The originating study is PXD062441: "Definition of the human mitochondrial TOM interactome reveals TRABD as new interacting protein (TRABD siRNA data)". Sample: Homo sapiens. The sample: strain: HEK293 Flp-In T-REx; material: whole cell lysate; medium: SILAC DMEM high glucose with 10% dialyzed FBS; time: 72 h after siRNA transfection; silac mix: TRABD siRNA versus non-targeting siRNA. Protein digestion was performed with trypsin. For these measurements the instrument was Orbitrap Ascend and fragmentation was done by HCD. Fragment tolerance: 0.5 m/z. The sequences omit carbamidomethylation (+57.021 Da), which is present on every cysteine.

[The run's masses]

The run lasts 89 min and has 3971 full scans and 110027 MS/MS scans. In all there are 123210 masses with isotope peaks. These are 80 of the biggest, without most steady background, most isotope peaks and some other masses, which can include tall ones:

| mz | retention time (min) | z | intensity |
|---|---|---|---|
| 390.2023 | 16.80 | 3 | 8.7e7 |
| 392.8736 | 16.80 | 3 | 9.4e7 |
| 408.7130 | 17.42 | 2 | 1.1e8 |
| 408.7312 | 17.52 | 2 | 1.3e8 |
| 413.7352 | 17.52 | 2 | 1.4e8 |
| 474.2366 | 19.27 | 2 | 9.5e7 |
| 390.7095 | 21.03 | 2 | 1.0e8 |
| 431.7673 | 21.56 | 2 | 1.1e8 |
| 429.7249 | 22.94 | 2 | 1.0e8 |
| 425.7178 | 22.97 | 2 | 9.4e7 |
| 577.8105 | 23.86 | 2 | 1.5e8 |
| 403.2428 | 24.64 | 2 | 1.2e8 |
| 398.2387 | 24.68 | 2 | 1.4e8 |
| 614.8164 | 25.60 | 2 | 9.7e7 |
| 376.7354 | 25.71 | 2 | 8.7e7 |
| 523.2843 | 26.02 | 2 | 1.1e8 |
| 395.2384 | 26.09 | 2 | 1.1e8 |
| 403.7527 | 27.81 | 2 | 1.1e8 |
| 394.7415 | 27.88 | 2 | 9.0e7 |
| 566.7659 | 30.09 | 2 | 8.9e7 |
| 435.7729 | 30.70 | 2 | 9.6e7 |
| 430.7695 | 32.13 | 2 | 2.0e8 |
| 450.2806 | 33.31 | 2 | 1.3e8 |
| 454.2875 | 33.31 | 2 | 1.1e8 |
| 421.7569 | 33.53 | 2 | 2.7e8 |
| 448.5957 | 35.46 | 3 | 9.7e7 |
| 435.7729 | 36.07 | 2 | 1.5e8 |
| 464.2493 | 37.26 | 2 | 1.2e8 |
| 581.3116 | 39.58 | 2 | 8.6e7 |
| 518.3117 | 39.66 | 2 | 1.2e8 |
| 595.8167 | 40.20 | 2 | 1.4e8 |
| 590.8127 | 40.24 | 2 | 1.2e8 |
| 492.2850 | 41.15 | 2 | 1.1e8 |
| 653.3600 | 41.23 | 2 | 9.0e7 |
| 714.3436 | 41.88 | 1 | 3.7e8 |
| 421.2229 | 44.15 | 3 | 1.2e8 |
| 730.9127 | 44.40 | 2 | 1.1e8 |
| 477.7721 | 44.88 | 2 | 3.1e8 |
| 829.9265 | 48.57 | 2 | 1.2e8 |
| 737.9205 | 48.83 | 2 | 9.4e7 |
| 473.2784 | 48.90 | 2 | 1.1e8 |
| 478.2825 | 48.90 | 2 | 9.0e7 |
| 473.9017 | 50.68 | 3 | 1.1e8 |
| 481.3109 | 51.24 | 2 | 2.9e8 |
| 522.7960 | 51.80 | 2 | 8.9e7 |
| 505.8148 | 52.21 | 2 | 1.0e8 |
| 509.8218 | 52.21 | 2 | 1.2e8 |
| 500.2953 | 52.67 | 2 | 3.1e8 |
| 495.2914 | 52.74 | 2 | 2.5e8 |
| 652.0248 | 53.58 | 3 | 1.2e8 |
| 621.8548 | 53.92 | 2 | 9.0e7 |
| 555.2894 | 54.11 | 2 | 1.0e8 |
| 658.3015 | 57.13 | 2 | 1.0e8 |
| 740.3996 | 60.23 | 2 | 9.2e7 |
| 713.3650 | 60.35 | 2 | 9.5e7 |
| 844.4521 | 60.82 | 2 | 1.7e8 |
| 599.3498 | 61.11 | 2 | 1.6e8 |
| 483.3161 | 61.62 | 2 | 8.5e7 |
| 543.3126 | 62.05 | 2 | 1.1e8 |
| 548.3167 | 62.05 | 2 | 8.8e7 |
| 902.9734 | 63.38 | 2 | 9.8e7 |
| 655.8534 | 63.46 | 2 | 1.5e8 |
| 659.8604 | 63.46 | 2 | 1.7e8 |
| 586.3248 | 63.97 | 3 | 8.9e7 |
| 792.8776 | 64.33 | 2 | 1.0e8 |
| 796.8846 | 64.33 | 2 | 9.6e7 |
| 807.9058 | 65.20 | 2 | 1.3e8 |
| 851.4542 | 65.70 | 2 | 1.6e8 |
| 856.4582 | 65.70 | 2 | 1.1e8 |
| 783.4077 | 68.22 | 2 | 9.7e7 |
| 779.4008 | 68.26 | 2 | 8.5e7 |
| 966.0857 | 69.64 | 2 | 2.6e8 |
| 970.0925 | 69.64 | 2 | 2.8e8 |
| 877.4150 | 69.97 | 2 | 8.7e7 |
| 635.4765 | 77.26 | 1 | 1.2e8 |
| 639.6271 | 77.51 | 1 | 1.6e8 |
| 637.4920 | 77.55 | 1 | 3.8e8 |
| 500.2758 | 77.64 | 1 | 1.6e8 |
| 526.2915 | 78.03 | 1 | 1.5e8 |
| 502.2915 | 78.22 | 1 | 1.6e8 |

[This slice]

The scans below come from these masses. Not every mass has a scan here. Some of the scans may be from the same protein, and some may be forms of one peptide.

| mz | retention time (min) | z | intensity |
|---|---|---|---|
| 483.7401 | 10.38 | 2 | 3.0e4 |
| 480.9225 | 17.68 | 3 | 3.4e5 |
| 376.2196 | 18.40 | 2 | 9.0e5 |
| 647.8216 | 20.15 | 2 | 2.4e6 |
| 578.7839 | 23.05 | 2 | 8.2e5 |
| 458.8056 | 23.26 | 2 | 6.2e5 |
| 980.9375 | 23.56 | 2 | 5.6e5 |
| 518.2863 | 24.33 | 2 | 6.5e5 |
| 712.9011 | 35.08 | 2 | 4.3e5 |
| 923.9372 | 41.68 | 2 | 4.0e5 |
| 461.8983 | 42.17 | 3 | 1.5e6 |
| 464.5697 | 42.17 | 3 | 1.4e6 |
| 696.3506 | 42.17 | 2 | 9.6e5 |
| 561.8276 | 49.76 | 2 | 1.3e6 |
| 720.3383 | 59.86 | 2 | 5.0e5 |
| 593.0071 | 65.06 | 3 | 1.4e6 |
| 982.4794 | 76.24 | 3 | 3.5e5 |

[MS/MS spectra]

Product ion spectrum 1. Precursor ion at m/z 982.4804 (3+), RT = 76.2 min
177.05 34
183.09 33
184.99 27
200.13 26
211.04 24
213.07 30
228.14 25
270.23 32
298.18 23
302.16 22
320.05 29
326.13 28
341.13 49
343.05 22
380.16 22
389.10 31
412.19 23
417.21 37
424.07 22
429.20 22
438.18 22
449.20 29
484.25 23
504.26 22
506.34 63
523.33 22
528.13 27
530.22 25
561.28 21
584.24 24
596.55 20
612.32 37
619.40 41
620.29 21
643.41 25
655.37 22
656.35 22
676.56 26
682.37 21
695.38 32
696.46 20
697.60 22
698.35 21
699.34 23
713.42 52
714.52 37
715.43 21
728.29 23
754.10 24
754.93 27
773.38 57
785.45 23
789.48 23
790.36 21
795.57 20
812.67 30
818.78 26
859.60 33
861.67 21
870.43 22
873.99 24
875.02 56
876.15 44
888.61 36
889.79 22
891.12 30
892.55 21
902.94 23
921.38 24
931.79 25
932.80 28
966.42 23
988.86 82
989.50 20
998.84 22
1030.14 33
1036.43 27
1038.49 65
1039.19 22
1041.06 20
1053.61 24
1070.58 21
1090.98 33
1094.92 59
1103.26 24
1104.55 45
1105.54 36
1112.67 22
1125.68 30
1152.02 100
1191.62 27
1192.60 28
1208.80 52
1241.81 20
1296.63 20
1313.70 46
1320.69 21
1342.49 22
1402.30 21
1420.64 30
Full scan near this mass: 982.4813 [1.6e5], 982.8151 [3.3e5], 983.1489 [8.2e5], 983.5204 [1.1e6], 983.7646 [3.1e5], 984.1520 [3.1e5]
Peaks accounted for:
177.05  a2
302.16  b3-H2O
320.05  b3
417.21  b4
530.22  b5
561.28  y4
643.41  b6
773.38  y6
870.43  b8 or y7-H2O
875.02  y14++
888.61  y7
889.79  y7 isotope
932.80  y15++
988.86  y16++
1036.43  y8-H2O
1038.49  y17++
1094.92  y18++
1152.02  y19++
1208.80  y20++
1241.81  b22-H2O++
1313.70  y22++
Sequence: GFDPLLNLVLDGTIEYMR[Label:13C(6)15N(4)]DPDDQYK[Label:13C(6)15N(2)], 99%

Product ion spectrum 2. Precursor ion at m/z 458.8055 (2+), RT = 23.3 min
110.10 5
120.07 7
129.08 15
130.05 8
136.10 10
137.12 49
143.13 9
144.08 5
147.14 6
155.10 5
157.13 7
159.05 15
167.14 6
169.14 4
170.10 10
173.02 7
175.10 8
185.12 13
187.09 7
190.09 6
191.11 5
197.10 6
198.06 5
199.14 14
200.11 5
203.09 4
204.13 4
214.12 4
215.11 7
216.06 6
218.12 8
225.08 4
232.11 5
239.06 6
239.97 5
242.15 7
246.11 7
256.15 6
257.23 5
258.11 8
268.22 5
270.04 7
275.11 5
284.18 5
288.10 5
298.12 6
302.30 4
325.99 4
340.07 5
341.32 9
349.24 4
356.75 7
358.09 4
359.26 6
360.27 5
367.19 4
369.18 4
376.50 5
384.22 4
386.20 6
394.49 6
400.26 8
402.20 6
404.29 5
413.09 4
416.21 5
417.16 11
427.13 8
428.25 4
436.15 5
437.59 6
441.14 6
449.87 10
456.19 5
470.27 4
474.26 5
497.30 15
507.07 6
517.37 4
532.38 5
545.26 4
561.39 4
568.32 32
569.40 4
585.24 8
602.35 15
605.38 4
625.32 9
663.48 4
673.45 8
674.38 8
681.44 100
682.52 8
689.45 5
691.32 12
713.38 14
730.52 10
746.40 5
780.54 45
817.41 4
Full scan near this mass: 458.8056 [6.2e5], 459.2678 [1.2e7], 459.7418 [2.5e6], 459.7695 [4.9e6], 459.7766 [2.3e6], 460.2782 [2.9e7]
Peaks accounted for:
167.14  y1-H2O
185.12  y1
218.12  b2-H2O
256.15  y2
341.32  y6++
349.24  b3
384.22  y3
449.87  p-H2O++
497.30  y4
568.32  y5
569.40  y5 isotope
681.44  y6
682.52  y6 isotope
780.54  y7
Sequence: K[Label:13C(6)15N(2)]VLALQAR[Label:13C(6)15N(4)], 99%

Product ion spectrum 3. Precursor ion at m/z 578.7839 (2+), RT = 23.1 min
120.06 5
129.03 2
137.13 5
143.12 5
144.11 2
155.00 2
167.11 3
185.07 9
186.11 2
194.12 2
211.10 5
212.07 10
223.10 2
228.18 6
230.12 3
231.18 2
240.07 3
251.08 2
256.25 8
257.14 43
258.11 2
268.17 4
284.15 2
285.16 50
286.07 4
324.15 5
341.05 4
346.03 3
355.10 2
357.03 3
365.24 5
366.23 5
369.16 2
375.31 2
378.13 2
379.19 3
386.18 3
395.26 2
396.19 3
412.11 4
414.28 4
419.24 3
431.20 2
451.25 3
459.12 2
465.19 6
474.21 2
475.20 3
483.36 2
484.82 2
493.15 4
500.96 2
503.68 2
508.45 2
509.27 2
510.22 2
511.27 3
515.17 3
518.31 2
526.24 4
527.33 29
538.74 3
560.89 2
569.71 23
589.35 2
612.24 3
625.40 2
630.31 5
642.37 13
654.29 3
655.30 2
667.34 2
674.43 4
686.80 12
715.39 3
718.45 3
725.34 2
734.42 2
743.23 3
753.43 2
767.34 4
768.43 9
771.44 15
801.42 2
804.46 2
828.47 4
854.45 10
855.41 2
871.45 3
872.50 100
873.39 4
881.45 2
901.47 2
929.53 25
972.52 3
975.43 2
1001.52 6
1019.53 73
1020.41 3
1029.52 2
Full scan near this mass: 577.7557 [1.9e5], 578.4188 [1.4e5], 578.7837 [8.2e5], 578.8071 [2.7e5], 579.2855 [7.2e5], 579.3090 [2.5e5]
Peaks accounted for:
120.06  Imm-F
167.11  y1-H2O
185.07  y1
257.14  a2
285.16  b2
386.18  b3
414.28  y3
515.17  b4
527.33  y4
569.71  p-H2O++
612.24  b5-H2O
625.40  y5-NH3
630.31  b5
642.37  y5
715.39  a6
753.43  y6-H2O
771.44  y6
854.45  y7-H2O or b7-NH3
871.45  b7
872.50  y7
873.39  y7 isotope
972.52  b8
1001.52  y8-H2O
1019.53  y8
1020.41  y8 isotope
Sequence: HFTEDIQTR[Label:13C(6)15N(4)], 99%

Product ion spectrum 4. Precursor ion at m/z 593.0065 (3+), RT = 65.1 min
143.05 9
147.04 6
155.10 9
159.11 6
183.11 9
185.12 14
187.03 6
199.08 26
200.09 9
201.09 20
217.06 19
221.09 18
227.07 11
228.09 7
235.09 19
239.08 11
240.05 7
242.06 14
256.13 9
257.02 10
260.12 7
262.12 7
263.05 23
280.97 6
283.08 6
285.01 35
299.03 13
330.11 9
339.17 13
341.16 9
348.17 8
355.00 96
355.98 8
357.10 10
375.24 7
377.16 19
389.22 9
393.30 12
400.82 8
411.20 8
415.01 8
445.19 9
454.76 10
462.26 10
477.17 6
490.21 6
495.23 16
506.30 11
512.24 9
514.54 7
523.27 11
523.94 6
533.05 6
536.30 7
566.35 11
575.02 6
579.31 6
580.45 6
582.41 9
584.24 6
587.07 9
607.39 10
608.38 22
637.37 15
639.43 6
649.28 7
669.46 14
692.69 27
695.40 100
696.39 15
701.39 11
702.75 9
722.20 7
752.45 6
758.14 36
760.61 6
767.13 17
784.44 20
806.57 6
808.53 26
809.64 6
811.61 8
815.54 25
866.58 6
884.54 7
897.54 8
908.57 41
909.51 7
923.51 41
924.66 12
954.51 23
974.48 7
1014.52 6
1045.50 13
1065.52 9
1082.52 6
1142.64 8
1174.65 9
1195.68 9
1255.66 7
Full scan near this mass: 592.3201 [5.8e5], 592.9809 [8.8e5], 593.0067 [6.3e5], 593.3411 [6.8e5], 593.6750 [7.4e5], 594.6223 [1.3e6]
Peaks accounted for:
155.10  y1
199.08  a2
227.07  b2
239.08  y2-NH3
256.13  y2
355.00  b3
355.98  b3 isotope
375.24  y3-H2O
393.30  y3
506.30  y4
582.41  b5
587.07  p-H2O+++
669.46  y5
695.40  b6
696.39  b6 isotope
784.44  y6
897.54  y7
954.51  y8
1082.52  y9
1195.68  y10
Sequence: IIQQVLQGLDYLHTK[Label:13C(6)15N(2)], 99%

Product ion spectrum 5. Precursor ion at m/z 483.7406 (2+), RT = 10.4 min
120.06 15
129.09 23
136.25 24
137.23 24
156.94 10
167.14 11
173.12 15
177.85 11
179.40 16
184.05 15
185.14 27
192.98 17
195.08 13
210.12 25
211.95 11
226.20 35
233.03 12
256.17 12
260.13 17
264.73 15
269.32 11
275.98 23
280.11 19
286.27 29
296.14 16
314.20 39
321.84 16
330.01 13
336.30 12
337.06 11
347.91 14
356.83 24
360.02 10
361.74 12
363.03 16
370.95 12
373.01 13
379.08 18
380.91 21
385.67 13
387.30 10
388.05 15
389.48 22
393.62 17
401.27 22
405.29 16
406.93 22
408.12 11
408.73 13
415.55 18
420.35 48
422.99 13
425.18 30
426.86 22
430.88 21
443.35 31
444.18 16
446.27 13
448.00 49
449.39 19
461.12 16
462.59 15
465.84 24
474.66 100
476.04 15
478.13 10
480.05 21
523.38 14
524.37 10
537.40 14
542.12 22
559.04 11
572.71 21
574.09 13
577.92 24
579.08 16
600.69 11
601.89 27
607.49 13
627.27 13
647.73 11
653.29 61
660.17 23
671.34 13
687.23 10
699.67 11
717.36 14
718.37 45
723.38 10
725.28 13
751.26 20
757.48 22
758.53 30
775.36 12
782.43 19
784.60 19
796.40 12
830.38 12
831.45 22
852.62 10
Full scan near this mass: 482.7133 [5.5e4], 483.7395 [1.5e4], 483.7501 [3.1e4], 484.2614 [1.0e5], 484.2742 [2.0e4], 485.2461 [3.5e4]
Peaks accounted for:
167.14  y1-H2O
185.14  y1
296.14  b2
314.20  y2
425.18  b3
443.35  y3
474.66  p-H2O++
653.29  b5
671.34  y5
782.43  b6
Sequence: ER[Label:13C(6)15N(4)]EVEER[Label:13C(6)15N(4)], 95%

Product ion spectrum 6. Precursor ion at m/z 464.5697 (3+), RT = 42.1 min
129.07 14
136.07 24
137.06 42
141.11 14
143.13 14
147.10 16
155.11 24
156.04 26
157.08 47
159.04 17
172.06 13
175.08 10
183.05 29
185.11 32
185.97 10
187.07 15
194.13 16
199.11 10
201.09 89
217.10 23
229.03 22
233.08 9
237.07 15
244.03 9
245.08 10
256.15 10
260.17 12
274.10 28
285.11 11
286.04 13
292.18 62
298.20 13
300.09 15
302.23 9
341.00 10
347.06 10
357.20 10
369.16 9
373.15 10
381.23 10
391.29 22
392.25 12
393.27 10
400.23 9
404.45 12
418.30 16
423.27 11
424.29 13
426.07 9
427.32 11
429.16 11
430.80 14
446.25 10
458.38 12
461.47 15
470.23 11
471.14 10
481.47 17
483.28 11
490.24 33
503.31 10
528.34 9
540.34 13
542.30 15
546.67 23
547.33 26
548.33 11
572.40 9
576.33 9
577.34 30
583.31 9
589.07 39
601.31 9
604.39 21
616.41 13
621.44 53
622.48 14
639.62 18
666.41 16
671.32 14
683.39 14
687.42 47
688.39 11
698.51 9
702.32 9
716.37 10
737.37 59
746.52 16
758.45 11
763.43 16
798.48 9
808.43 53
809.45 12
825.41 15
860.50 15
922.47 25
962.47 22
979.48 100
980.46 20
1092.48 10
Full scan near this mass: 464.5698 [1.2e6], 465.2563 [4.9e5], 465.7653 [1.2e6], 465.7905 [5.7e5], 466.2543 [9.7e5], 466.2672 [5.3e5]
Peaks accounted for:
137.06  y1-H2O
155.11  y1
157.08  a2
159.04  Imm-W
185.11  b2
292.18  y2
300.09  b3
391.29  y3
470.23  b5
490.24  y8++
577.34  y4
604.39  y10++
737.37  y5
808.43  y6
809.45  y6 isotope
922.47  y7
979.48  y8
980.46  y8 isotope
1092.48  y9
Sequence: IADLGNACWVHK[Label:13C(6)15N(2)], 99%

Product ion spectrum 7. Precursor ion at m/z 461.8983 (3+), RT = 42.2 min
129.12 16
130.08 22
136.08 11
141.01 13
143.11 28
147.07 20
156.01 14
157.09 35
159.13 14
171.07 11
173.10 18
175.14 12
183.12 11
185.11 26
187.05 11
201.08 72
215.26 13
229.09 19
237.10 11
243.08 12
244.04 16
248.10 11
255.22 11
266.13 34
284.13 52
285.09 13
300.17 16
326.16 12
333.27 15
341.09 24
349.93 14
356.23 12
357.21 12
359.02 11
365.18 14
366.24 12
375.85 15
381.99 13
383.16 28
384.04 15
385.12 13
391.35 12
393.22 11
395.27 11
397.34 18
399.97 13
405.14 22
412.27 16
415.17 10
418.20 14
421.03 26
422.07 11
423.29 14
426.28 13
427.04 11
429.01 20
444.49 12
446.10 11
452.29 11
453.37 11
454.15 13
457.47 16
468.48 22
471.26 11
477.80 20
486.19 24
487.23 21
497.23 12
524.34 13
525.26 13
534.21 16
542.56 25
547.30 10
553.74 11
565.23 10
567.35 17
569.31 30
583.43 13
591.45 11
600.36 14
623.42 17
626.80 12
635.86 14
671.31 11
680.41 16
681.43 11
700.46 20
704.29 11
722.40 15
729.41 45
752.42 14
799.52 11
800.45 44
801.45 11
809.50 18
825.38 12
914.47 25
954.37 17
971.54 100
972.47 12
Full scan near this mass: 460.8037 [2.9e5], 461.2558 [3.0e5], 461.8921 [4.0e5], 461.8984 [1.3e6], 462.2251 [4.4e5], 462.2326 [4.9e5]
Relative to scan 6, this peptide measures about 8.01 Da lighter. Recurring here: scan 6's b2 and b3. Shifted by that mass: that scan's y1 to 147.07, y2 to 284.13, y3 to 383.16, y4 to 569.31, y5 to 729.41.
Peaks accounted for:
129.12  y1-H2O
130.08  y1-NH3
147.07  y1
157.09  a2
159.13  Imm-W
185.11  b2
266.13  y2-H2O
284.13  y2
300.17  b3
365.18  y3-H2O or y5++
383.16  y3
395.27  b4-H2O
452.29  b5-H2O
486.19  y8++
569.31  y4
600.36  y10++
635.86  y11++
729.41  y5
800.45  y6
801.45  y6 isotope
914.47  y7
971.54  y8
972.47  y8 isotope
Sequence: IADLGNACWVHK, 99%

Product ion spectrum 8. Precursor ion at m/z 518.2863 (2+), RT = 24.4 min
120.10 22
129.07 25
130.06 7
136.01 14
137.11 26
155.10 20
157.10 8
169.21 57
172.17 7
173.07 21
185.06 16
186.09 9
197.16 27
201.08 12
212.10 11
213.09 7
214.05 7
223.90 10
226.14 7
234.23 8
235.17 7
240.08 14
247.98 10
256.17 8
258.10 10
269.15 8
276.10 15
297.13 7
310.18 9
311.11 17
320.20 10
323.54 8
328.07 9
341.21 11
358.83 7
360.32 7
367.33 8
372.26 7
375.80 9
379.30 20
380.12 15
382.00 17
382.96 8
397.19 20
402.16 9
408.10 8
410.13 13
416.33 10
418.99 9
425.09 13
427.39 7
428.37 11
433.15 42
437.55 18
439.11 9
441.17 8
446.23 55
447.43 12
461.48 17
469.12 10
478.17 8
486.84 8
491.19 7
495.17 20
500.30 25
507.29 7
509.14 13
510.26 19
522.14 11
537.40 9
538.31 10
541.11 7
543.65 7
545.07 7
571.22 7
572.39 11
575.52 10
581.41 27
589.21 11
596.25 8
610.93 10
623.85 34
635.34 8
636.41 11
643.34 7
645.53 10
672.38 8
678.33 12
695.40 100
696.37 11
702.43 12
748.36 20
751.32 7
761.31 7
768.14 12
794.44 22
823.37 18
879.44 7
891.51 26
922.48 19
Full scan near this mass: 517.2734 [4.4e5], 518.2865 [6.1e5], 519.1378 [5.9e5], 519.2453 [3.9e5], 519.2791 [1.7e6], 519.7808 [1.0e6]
Peaks accounted for:
137.11  y1-H2O
155.10  y1
269.15  y2
341.21  b4
397.19  y3
446.23  y8++
510.26  y4
581.41  y5
678.33  y6-NH3
695.40  y6
696.37  y6 isotope
794.44  y7
891.51  y8
Sequence: GSPVNALQNK[Label:13C(6)15N(2)], 99%

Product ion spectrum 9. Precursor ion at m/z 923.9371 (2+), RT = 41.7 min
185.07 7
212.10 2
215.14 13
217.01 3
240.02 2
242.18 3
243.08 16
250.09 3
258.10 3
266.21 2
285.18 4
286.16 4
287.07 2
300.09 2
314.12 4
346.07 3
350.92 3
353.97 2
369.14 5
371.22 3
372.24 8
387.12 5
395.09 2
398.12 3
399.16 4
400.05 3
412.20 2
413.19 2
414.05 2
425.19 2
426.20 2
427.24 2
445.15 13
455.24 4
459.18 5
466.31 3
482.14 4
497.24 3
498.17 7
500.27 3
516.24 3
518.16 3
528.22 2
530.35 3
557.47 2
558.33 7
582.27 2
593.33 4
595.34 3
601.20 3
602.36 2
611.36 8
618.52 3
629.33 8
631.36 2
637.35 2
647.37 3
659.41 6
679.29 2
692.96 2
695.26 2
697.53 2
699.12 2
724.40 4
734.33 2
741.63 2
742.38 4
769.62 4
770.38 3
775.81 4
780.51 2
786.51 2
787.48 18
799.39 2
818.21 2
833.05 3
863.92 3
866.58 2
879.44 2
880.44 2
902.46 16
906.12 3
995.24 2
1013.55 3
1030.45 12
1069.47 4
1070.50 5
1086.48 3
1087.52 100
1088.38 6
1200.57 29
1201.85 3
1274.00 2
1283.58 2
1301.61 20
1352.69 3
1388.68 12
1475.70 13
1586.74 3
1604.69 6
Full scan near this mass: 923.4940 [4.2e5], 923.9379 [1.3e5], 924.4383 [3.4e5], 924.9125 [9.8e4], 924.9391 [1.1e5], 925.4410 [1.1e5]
Peaks accounted for:
185.07  y1
215.14  a2
243.08  b2
314.12  y2
372.24  b3
445.15  y3
459.18  b4
518.16  a5
528.22  b5-H2O
558.33  y4
629.33  b6-H2O
647.37  b6
659.41  y5
742.38  b7-H2O
787.48  y6
799.39  b8-H2O
902.46  y7
1030.45  y8
1069.47  y9-H2O
1070.50  y9-NH3
1087.52  y9
1088.38  y9 isotope
1200.57  y10
1283.58  y11-H2O
1301.61  y11
1388.68  y12
1475.70  y13
1586.74  y14-H2O
1604.69  y14
Sequence: LEESSTIGQDQTLMER[Label:13C(6)15N(4)], 99%

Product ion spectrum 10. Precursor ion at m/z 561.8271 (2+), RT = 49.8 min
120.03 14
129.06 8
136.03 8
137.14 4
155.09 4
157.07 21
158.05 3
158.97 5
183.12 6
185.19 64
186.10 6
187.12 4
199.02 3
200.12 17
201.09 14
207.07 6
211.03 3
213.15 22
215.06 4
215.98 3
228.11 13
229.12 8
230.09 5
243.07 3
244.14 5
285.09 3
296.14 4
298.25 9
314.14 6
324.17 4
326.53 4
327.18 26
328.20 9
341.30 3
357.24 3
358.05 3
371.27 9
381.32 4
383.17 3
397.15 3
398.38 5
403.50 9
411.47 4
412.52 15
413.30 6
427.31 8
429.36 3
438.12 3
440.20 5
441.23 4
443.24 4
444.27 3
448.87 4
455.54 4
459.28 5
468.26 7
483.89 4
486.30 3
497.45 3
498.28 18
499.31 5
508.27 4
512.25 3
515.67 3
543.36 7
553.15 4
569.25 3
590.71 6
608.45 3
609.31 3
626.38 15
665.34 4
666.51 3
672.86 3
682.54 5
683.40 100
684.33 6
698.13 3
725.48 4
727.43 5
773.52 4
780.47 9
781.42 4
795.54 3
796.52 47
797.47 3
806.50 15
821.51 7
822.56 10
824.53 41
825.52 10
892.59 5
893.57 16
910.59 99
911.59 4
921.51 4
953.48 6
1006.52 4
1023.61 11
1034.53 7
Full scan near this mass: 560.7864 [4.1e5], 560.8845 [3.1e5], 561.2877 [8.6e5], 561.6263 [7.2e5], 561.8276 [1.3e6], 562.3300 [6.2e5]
Peaks accounted for:
185.19  y1 or a2
213.15  b2
296.14  y2-H2O
314.14  y2
327.18  b3
427.31  y3
497.45  b5
498.28  y4
499.31  y4 isotope
626.38  y5
665.34  y6-H2O
683.40  y6
684.33  y6 isotope
796.52  y7
797.47  y7 isotope
892.59  y8-H2O
893.57  y8-NH3
910.59  y8
911.59  y8 isotope
921.51  b9-NH3
1023.61  y9
Sequence: VLNLGQALER[Label:13C(6)15N(4)], 99%

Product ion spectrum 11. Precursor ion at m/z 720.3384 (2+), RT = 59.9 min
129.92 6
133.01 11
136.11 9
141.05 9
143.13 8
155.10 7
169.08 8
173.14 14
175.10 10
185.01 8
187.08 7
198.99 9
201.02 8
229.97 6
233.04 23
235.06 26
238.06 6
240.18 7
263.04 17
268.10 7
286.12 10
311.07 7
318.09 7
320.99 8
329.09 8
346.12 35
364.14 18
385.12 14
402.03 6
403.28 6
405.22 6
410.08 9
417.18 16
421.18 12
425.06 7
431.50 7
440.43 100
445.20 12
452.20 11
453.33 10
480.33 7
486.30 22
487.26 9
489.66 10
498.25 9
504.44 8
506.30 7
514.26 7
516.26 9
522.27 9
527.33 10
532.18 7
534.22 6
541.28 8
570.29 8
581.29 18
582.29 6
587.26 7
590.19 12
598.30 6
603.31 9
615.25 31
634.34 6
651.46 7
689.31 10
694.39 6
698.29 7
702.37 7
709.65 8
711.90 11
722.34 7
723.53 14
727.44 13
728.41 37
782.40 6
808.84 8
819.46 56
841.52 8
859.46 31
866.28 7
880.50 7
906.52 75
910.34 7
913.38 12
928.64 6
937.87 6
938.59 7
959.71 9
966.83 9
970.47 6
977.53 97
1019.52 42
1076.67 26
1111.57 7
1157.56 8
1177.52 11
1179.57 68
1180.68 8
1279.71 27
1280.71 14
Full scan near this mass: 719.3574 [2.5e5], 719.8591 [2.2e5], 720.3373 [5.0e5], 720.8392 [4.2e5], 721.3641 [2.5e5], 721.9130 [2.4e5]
Peaks accounted for:
185.01  y1
268.10  y2-H2O
286.12  y2
385.12  y3
421.18  b3
486.30  y4
487.26  y4 isotope
581.29  b4
582.29  b4 isotope
590.19  y9++
598.30  y5-NH3
615.25  y5
694.39  b5-H2O
728.41  y6
841.52  y7-H2O
859.46  y7
1019.52  y8
1179.57  y9
1180.68  y9 isotope
Sequence: FLCCMLETVTR[Label:13C(6)15N(4)], 99%

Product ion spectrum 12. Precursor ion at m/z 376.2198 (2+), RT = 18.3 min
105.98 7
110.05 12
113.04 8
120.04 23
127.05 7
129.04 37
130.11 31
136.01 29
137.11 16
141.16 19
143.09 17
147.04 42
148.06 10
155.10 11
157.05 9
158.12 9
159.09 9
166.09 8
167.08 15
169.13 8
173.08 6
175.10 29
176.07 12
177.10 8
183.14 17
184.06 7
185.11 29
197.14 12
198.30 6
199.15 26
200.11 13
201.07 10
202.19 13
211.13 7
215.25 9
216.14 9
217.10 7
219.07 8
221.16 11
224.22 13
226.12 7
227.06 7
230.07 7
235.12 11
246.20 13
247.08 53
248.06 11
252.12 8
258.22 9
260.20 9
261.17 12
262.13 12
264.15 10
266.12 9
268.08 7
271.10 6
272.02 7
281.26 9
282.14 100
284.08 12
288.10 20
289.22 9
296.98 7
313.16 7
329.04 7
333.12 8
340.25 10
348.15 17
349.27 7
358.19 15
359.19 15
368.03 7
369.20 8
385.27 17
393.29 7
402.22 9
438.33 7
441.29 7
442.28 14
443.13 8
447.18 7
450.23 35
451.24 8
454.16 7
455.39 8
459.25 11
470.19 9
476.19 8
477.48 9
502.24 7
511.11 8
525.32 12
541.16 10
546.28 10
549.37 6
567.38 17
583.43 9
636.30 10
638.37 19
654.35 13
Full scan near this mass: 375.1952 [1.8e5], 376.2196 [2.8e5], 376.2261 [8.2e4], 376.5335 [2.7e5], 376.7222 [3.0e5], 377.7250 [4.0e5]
Peaks accounted for:
141.16  a2
167.08  y1-H2O
169.13  b2
185.11  y1
264.15  b3-H2O or y2-H2O
282.14  y2 or b3
369.20  b4
470.19  y4 or b5
549.37  b6-H2O
567.38  b6
583.43  y5
Sequence: APLSTPR[Label:13C(6)15N(4)], 65%

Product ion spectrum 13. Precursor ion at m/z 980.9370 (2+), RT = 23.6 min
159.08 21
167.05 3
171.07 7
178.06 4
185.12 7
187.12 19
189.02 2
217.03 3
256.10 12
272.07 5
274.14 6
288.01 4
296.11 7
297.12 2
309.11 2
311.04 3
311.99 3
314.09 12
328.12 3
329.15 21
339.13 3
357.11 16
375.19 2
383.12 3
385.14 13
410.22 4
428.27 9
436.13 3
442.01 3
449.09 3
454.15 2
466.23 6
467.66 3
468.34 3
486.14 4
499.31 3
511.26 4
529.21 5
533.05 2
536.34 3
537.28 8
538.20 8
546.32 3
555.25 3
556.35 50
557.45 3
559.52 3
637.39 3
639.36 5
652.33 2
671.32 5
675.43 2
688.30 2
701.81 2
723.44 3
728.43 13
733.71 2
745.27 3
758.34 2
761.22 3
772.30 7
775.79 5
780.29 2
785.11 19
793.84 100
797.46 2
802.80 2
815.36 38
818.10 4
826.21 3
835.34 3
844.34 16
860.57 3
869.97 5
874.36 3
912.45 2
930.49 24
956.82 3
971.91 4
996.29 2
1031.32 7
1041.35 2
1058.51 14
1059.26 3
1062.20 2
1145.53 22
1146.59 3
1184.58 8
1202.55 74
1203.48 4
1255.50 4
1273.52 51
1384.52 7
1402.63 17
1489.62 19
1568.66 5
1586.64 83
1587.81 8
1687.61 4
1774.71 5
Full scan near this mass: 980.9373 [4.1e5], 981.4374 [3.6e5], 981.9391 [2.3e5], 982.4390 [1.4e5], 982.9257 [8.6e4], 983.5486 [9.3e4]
Peaks accounted for:
159.08  a2
167.05  y1-H2O
185.12  y1
187.12  b2
256.10  b3-H2O
272.07  y2
274.14  b3
329.15  y3
357.11  b4-H2O
375.19  b4
410.22  y4-H2O
428.27  y4
499.31  y5
556.35  y6
557.45  y6 isotope
637.39  y14++
671.32  y7
688.30  b7
701.81  y15++
728.43  y8
785.11  y17-H2O++
793.84  y17++
797.46  y9-H2O
815.36  y9
844.34  y18++
912.45  y10-H2O
930.49  y10
971.91  p-H2O++
1058.51  y11
1145.53  y12
1184.58  y13-H2O
1202.55  y13
1203.48  y13 isotope
1255.50  y14-H2O
1273.52  y14
1384.52  y15-H2O
1402.63  y15
1489.62  y16
1568.66  y17-H2O
1586.64  y17
1587.81  y17 isotope
1774.71  y19
Sequence: SVSTPSEAGSQDSGDGAVGSR[Label:13C(6)15N(4)], 99%

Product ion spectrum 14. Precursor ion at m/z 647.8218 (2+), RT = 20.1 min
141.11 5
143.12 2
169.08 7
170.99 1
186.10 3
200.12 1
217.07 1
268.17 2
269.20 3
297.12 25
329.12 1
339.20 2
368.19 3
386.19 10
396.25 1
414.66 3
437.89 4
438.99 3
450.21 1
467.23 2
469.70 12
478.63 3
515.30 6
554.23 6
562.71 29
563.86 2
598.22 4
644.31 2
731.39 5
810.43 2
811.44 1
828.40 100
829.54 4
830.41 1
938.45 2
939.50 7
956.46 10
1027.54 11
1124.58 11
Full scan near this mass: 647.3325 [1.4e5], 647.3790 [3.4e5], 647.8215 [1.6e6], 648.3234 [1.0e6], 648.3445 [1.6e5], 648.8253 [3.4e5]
Peaks accounted for:
143.12  a2
268.17  b3
339.20  b4
368.19  y4-H2O
386.19  y4
414.66  y8++
467.23  b5
469.70  y9-H2O++
478.63  y9++
515.30  y5
562.71  y11++
598.22  y12++
644.31  y6
731.39  y7
810.43  y8-H2O
828.40  y8
829.54  y8 isotope
939.50  y9-NH3
956.46  y9
1027.54  y10
1124.58  y11
Sequence: VAPAQPSEEGPGR, 99%

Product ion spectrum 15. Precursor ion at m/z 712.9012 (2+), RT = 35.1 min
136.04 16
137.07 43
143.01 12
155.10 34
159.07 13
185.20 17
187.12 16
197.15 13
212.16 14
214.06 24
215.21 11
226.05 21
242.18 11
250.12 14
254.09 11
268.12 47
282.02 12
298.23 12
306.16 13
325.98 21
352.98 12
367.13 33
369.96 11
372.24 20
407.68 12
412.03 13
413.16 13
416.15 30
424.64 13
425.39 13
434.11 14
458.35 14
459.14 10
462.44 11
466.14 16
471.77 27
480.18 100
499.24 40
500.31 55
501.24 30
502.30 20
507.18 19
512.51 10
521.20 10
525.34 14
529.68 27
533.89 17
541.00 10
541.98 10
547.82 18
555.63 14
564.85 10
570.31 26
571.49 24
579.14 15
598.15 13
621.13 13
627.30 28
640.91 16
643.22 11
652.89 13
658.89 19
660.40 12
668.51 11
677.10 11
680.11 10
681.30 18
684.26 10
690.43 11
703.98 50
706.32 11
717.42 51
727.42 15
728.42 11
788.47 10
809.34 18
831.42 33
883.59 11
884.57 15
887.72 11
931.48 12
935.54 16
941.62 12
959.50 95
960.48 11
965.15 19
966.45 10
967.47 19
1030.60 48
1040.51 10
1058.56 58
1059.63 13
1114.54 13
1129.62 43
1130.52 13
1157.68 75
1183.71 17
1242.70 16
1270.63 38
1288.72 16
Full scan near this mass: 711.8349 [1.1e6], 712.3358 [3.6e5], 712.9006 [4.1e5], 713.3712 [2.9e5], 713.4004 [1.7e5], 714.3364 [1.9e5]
Peaks accounted for:
137.07  y1-H2O
155.10  y1
250.12  b2-H2O or y2-H2O
268.12  b2 or y2
367.13  y3
480.18  b8++
570.31  b5
703.98  p-H2O++
717.42  b6
831.42  b7
959.50  b8
960.48  b8 isotope
1040.51  b9-H2O
1058.56  b9
1059.63  b9 isotope
1157.68  y10
1270.63  b11
Sequence: R[Label:13C(6)15N(4)]TNSTFNQVVLK[Label:13C(6)15N(2)], 99%

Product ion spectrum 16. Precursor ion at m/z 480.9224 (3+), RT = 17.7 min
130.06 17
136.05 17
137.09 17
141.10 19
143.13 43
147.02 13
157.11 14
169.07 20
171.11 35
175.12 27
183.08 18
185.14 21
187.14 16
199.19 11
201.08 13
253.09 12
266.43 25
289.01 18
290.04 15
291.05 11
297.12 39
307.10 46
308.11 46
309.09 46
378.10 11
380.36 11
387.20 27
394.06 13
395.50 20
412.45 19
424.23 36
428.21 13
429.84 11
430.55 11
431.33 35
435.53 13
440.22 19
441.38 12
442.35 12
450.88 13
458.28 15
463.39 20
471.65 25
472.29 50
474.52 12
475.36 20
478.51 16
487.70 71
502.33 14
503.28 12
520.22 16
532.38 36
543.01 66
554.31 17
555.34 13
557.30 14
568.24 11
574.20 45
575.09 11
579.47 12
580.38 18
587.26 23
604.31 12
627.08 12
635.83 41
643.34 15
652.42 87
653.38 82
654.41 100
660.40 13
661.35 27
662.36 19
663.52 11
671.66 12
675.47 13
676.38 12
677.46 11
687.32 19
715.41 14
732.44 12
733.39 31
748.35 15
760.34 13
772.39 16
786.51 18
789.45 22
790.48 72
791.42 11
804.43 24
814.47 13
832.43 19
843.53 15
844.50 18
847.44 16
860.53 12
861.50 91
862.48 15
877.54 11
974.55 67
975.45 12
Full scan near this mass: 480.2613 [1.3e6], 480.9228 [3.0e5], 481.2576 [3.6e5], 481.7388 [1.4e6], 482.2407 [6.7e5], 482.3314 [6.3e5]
Relative to scan 14, this peptide measures about 146.12 Da heavier. Moved by the same mass: that scan's y4 to 532.38 (y5 here), y5 to 661.35 (y6 here), y6 to 790.48 (y7 here), y7 to 877.54 (y8 here), y8 to 974.55 (y9 here).
Peaks accounted for:
143.13  a2
171.11  b2
424.23  y12+++
458.28  y4-NH3
475.36  y4
487.70  y9++
532.38  y5
587.26  y11++
635.83  y12++
661.35  y6
671.66  y13++
790.48  y7
791.42  y7 isotope
877.54  y8
974.55  y9
975.45  y9 isotope
Sequence: VAPAQPSEEGPGR[Label:13C(6)15N(4)]K[Label:13C(6)15N(2)], 99%

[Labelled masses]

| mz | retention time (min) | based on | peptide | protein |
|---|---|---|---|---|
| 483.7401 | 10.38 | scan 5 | ER[Label:13C(6)15N(4)]EVEER[Label:13C(6)15N(4)] | EIF4B |
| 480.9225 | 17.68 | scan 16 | VAPAQPSEEGPGR[Label:13C(6)15N(4)]K[Label:13C(6)15N(2)] | EIF4B |
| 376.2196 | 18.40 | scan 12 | APLSTPR[Label:13C(6)15N(4)] (uncertain) | SIRT2, if the peptide is right |
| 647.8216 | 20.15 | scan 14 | VAPAQPSEEGPGR | EIF4B |
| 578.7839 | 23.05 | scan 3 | HFTEDIQTR[Label:13C(6)15N(4)] | SRPK1 (or a close relative) |
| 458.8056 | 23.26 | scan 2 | K[Label:13C(6)15N(2)]VLALQAR[Label:13C(6)15N(4)] | SRPK1 |
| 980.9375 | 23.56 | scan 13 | SVSTPSEAGSQDSGDGAVGSR[Label:13C(6)15N(4)] | DYNC1I2 |
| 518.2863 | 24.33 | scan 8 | GSPVNALQNK[Label:13C(6)15N(2)] | THOC2 |
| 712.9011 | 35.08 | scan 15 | R[Label:13C(6)15N(4)]TNSTFNQVVLK[Label:13C(6)15N(2)] | RPL18 |
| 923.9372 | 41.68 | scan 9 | LEESSTIGQDQTLMER[Label:13C(6)15N(4)] | SRPK1 |
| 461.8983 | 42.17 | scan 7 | IADLGNACWVHK | SRPK1 (or a close relative) |
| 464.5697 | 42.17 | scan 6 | IADLGNACWVHK[Label:13C(6)15N(2)] | SRPK1 (or a close relative) |
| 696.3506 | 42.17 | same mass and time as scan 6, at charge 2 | IADLGNACWVHK[Label:13C(6)15N(2)] | SRPK1 (or a close relative) |
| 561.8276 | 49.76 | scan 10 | VLNLGQALER[Label:13C(6)15N(4)] | THOC2 |
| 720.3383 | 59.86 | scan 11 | FLCCMLETVTR[Label:13C(6)15N(4)] | THOC2 |
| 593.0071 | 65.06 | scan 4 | IIQQVLQGLDYLHTK[Label:13C(6)15N(2)] | SRPK1 |
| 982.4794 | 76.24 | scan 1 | GFDPLLNLVLDGTIEYMR[Label:13C(6)15N(4)]DPDDQYK[Label:13C(6)15N(2)] | LSM7 |

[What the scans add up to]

- Scans 2, 3, 4, 6, 7 and 9: 5 peptides of SRSF protein kinase 1 (SRPK1, Q96SB4). These scans cover residues 4-11, 192-206, 330-345 and 495-515 of its 655 residues. 2 of the peptides could also come from a close relative.
- Scans 5, 14 and 16: 3 peptides of Eukaryotic translation initiation factor 4B (EIF4B, P23588). These scans cover residues 373-379 and 512-525 of its 611 residues.
- Scans 8, 10 and 11: 3 peptides of THO complex subunit 2 (THOC2, Q8NI27). These scans cover residues 406-415, 1042-1052 and 1137-1146 of its 1593 residues.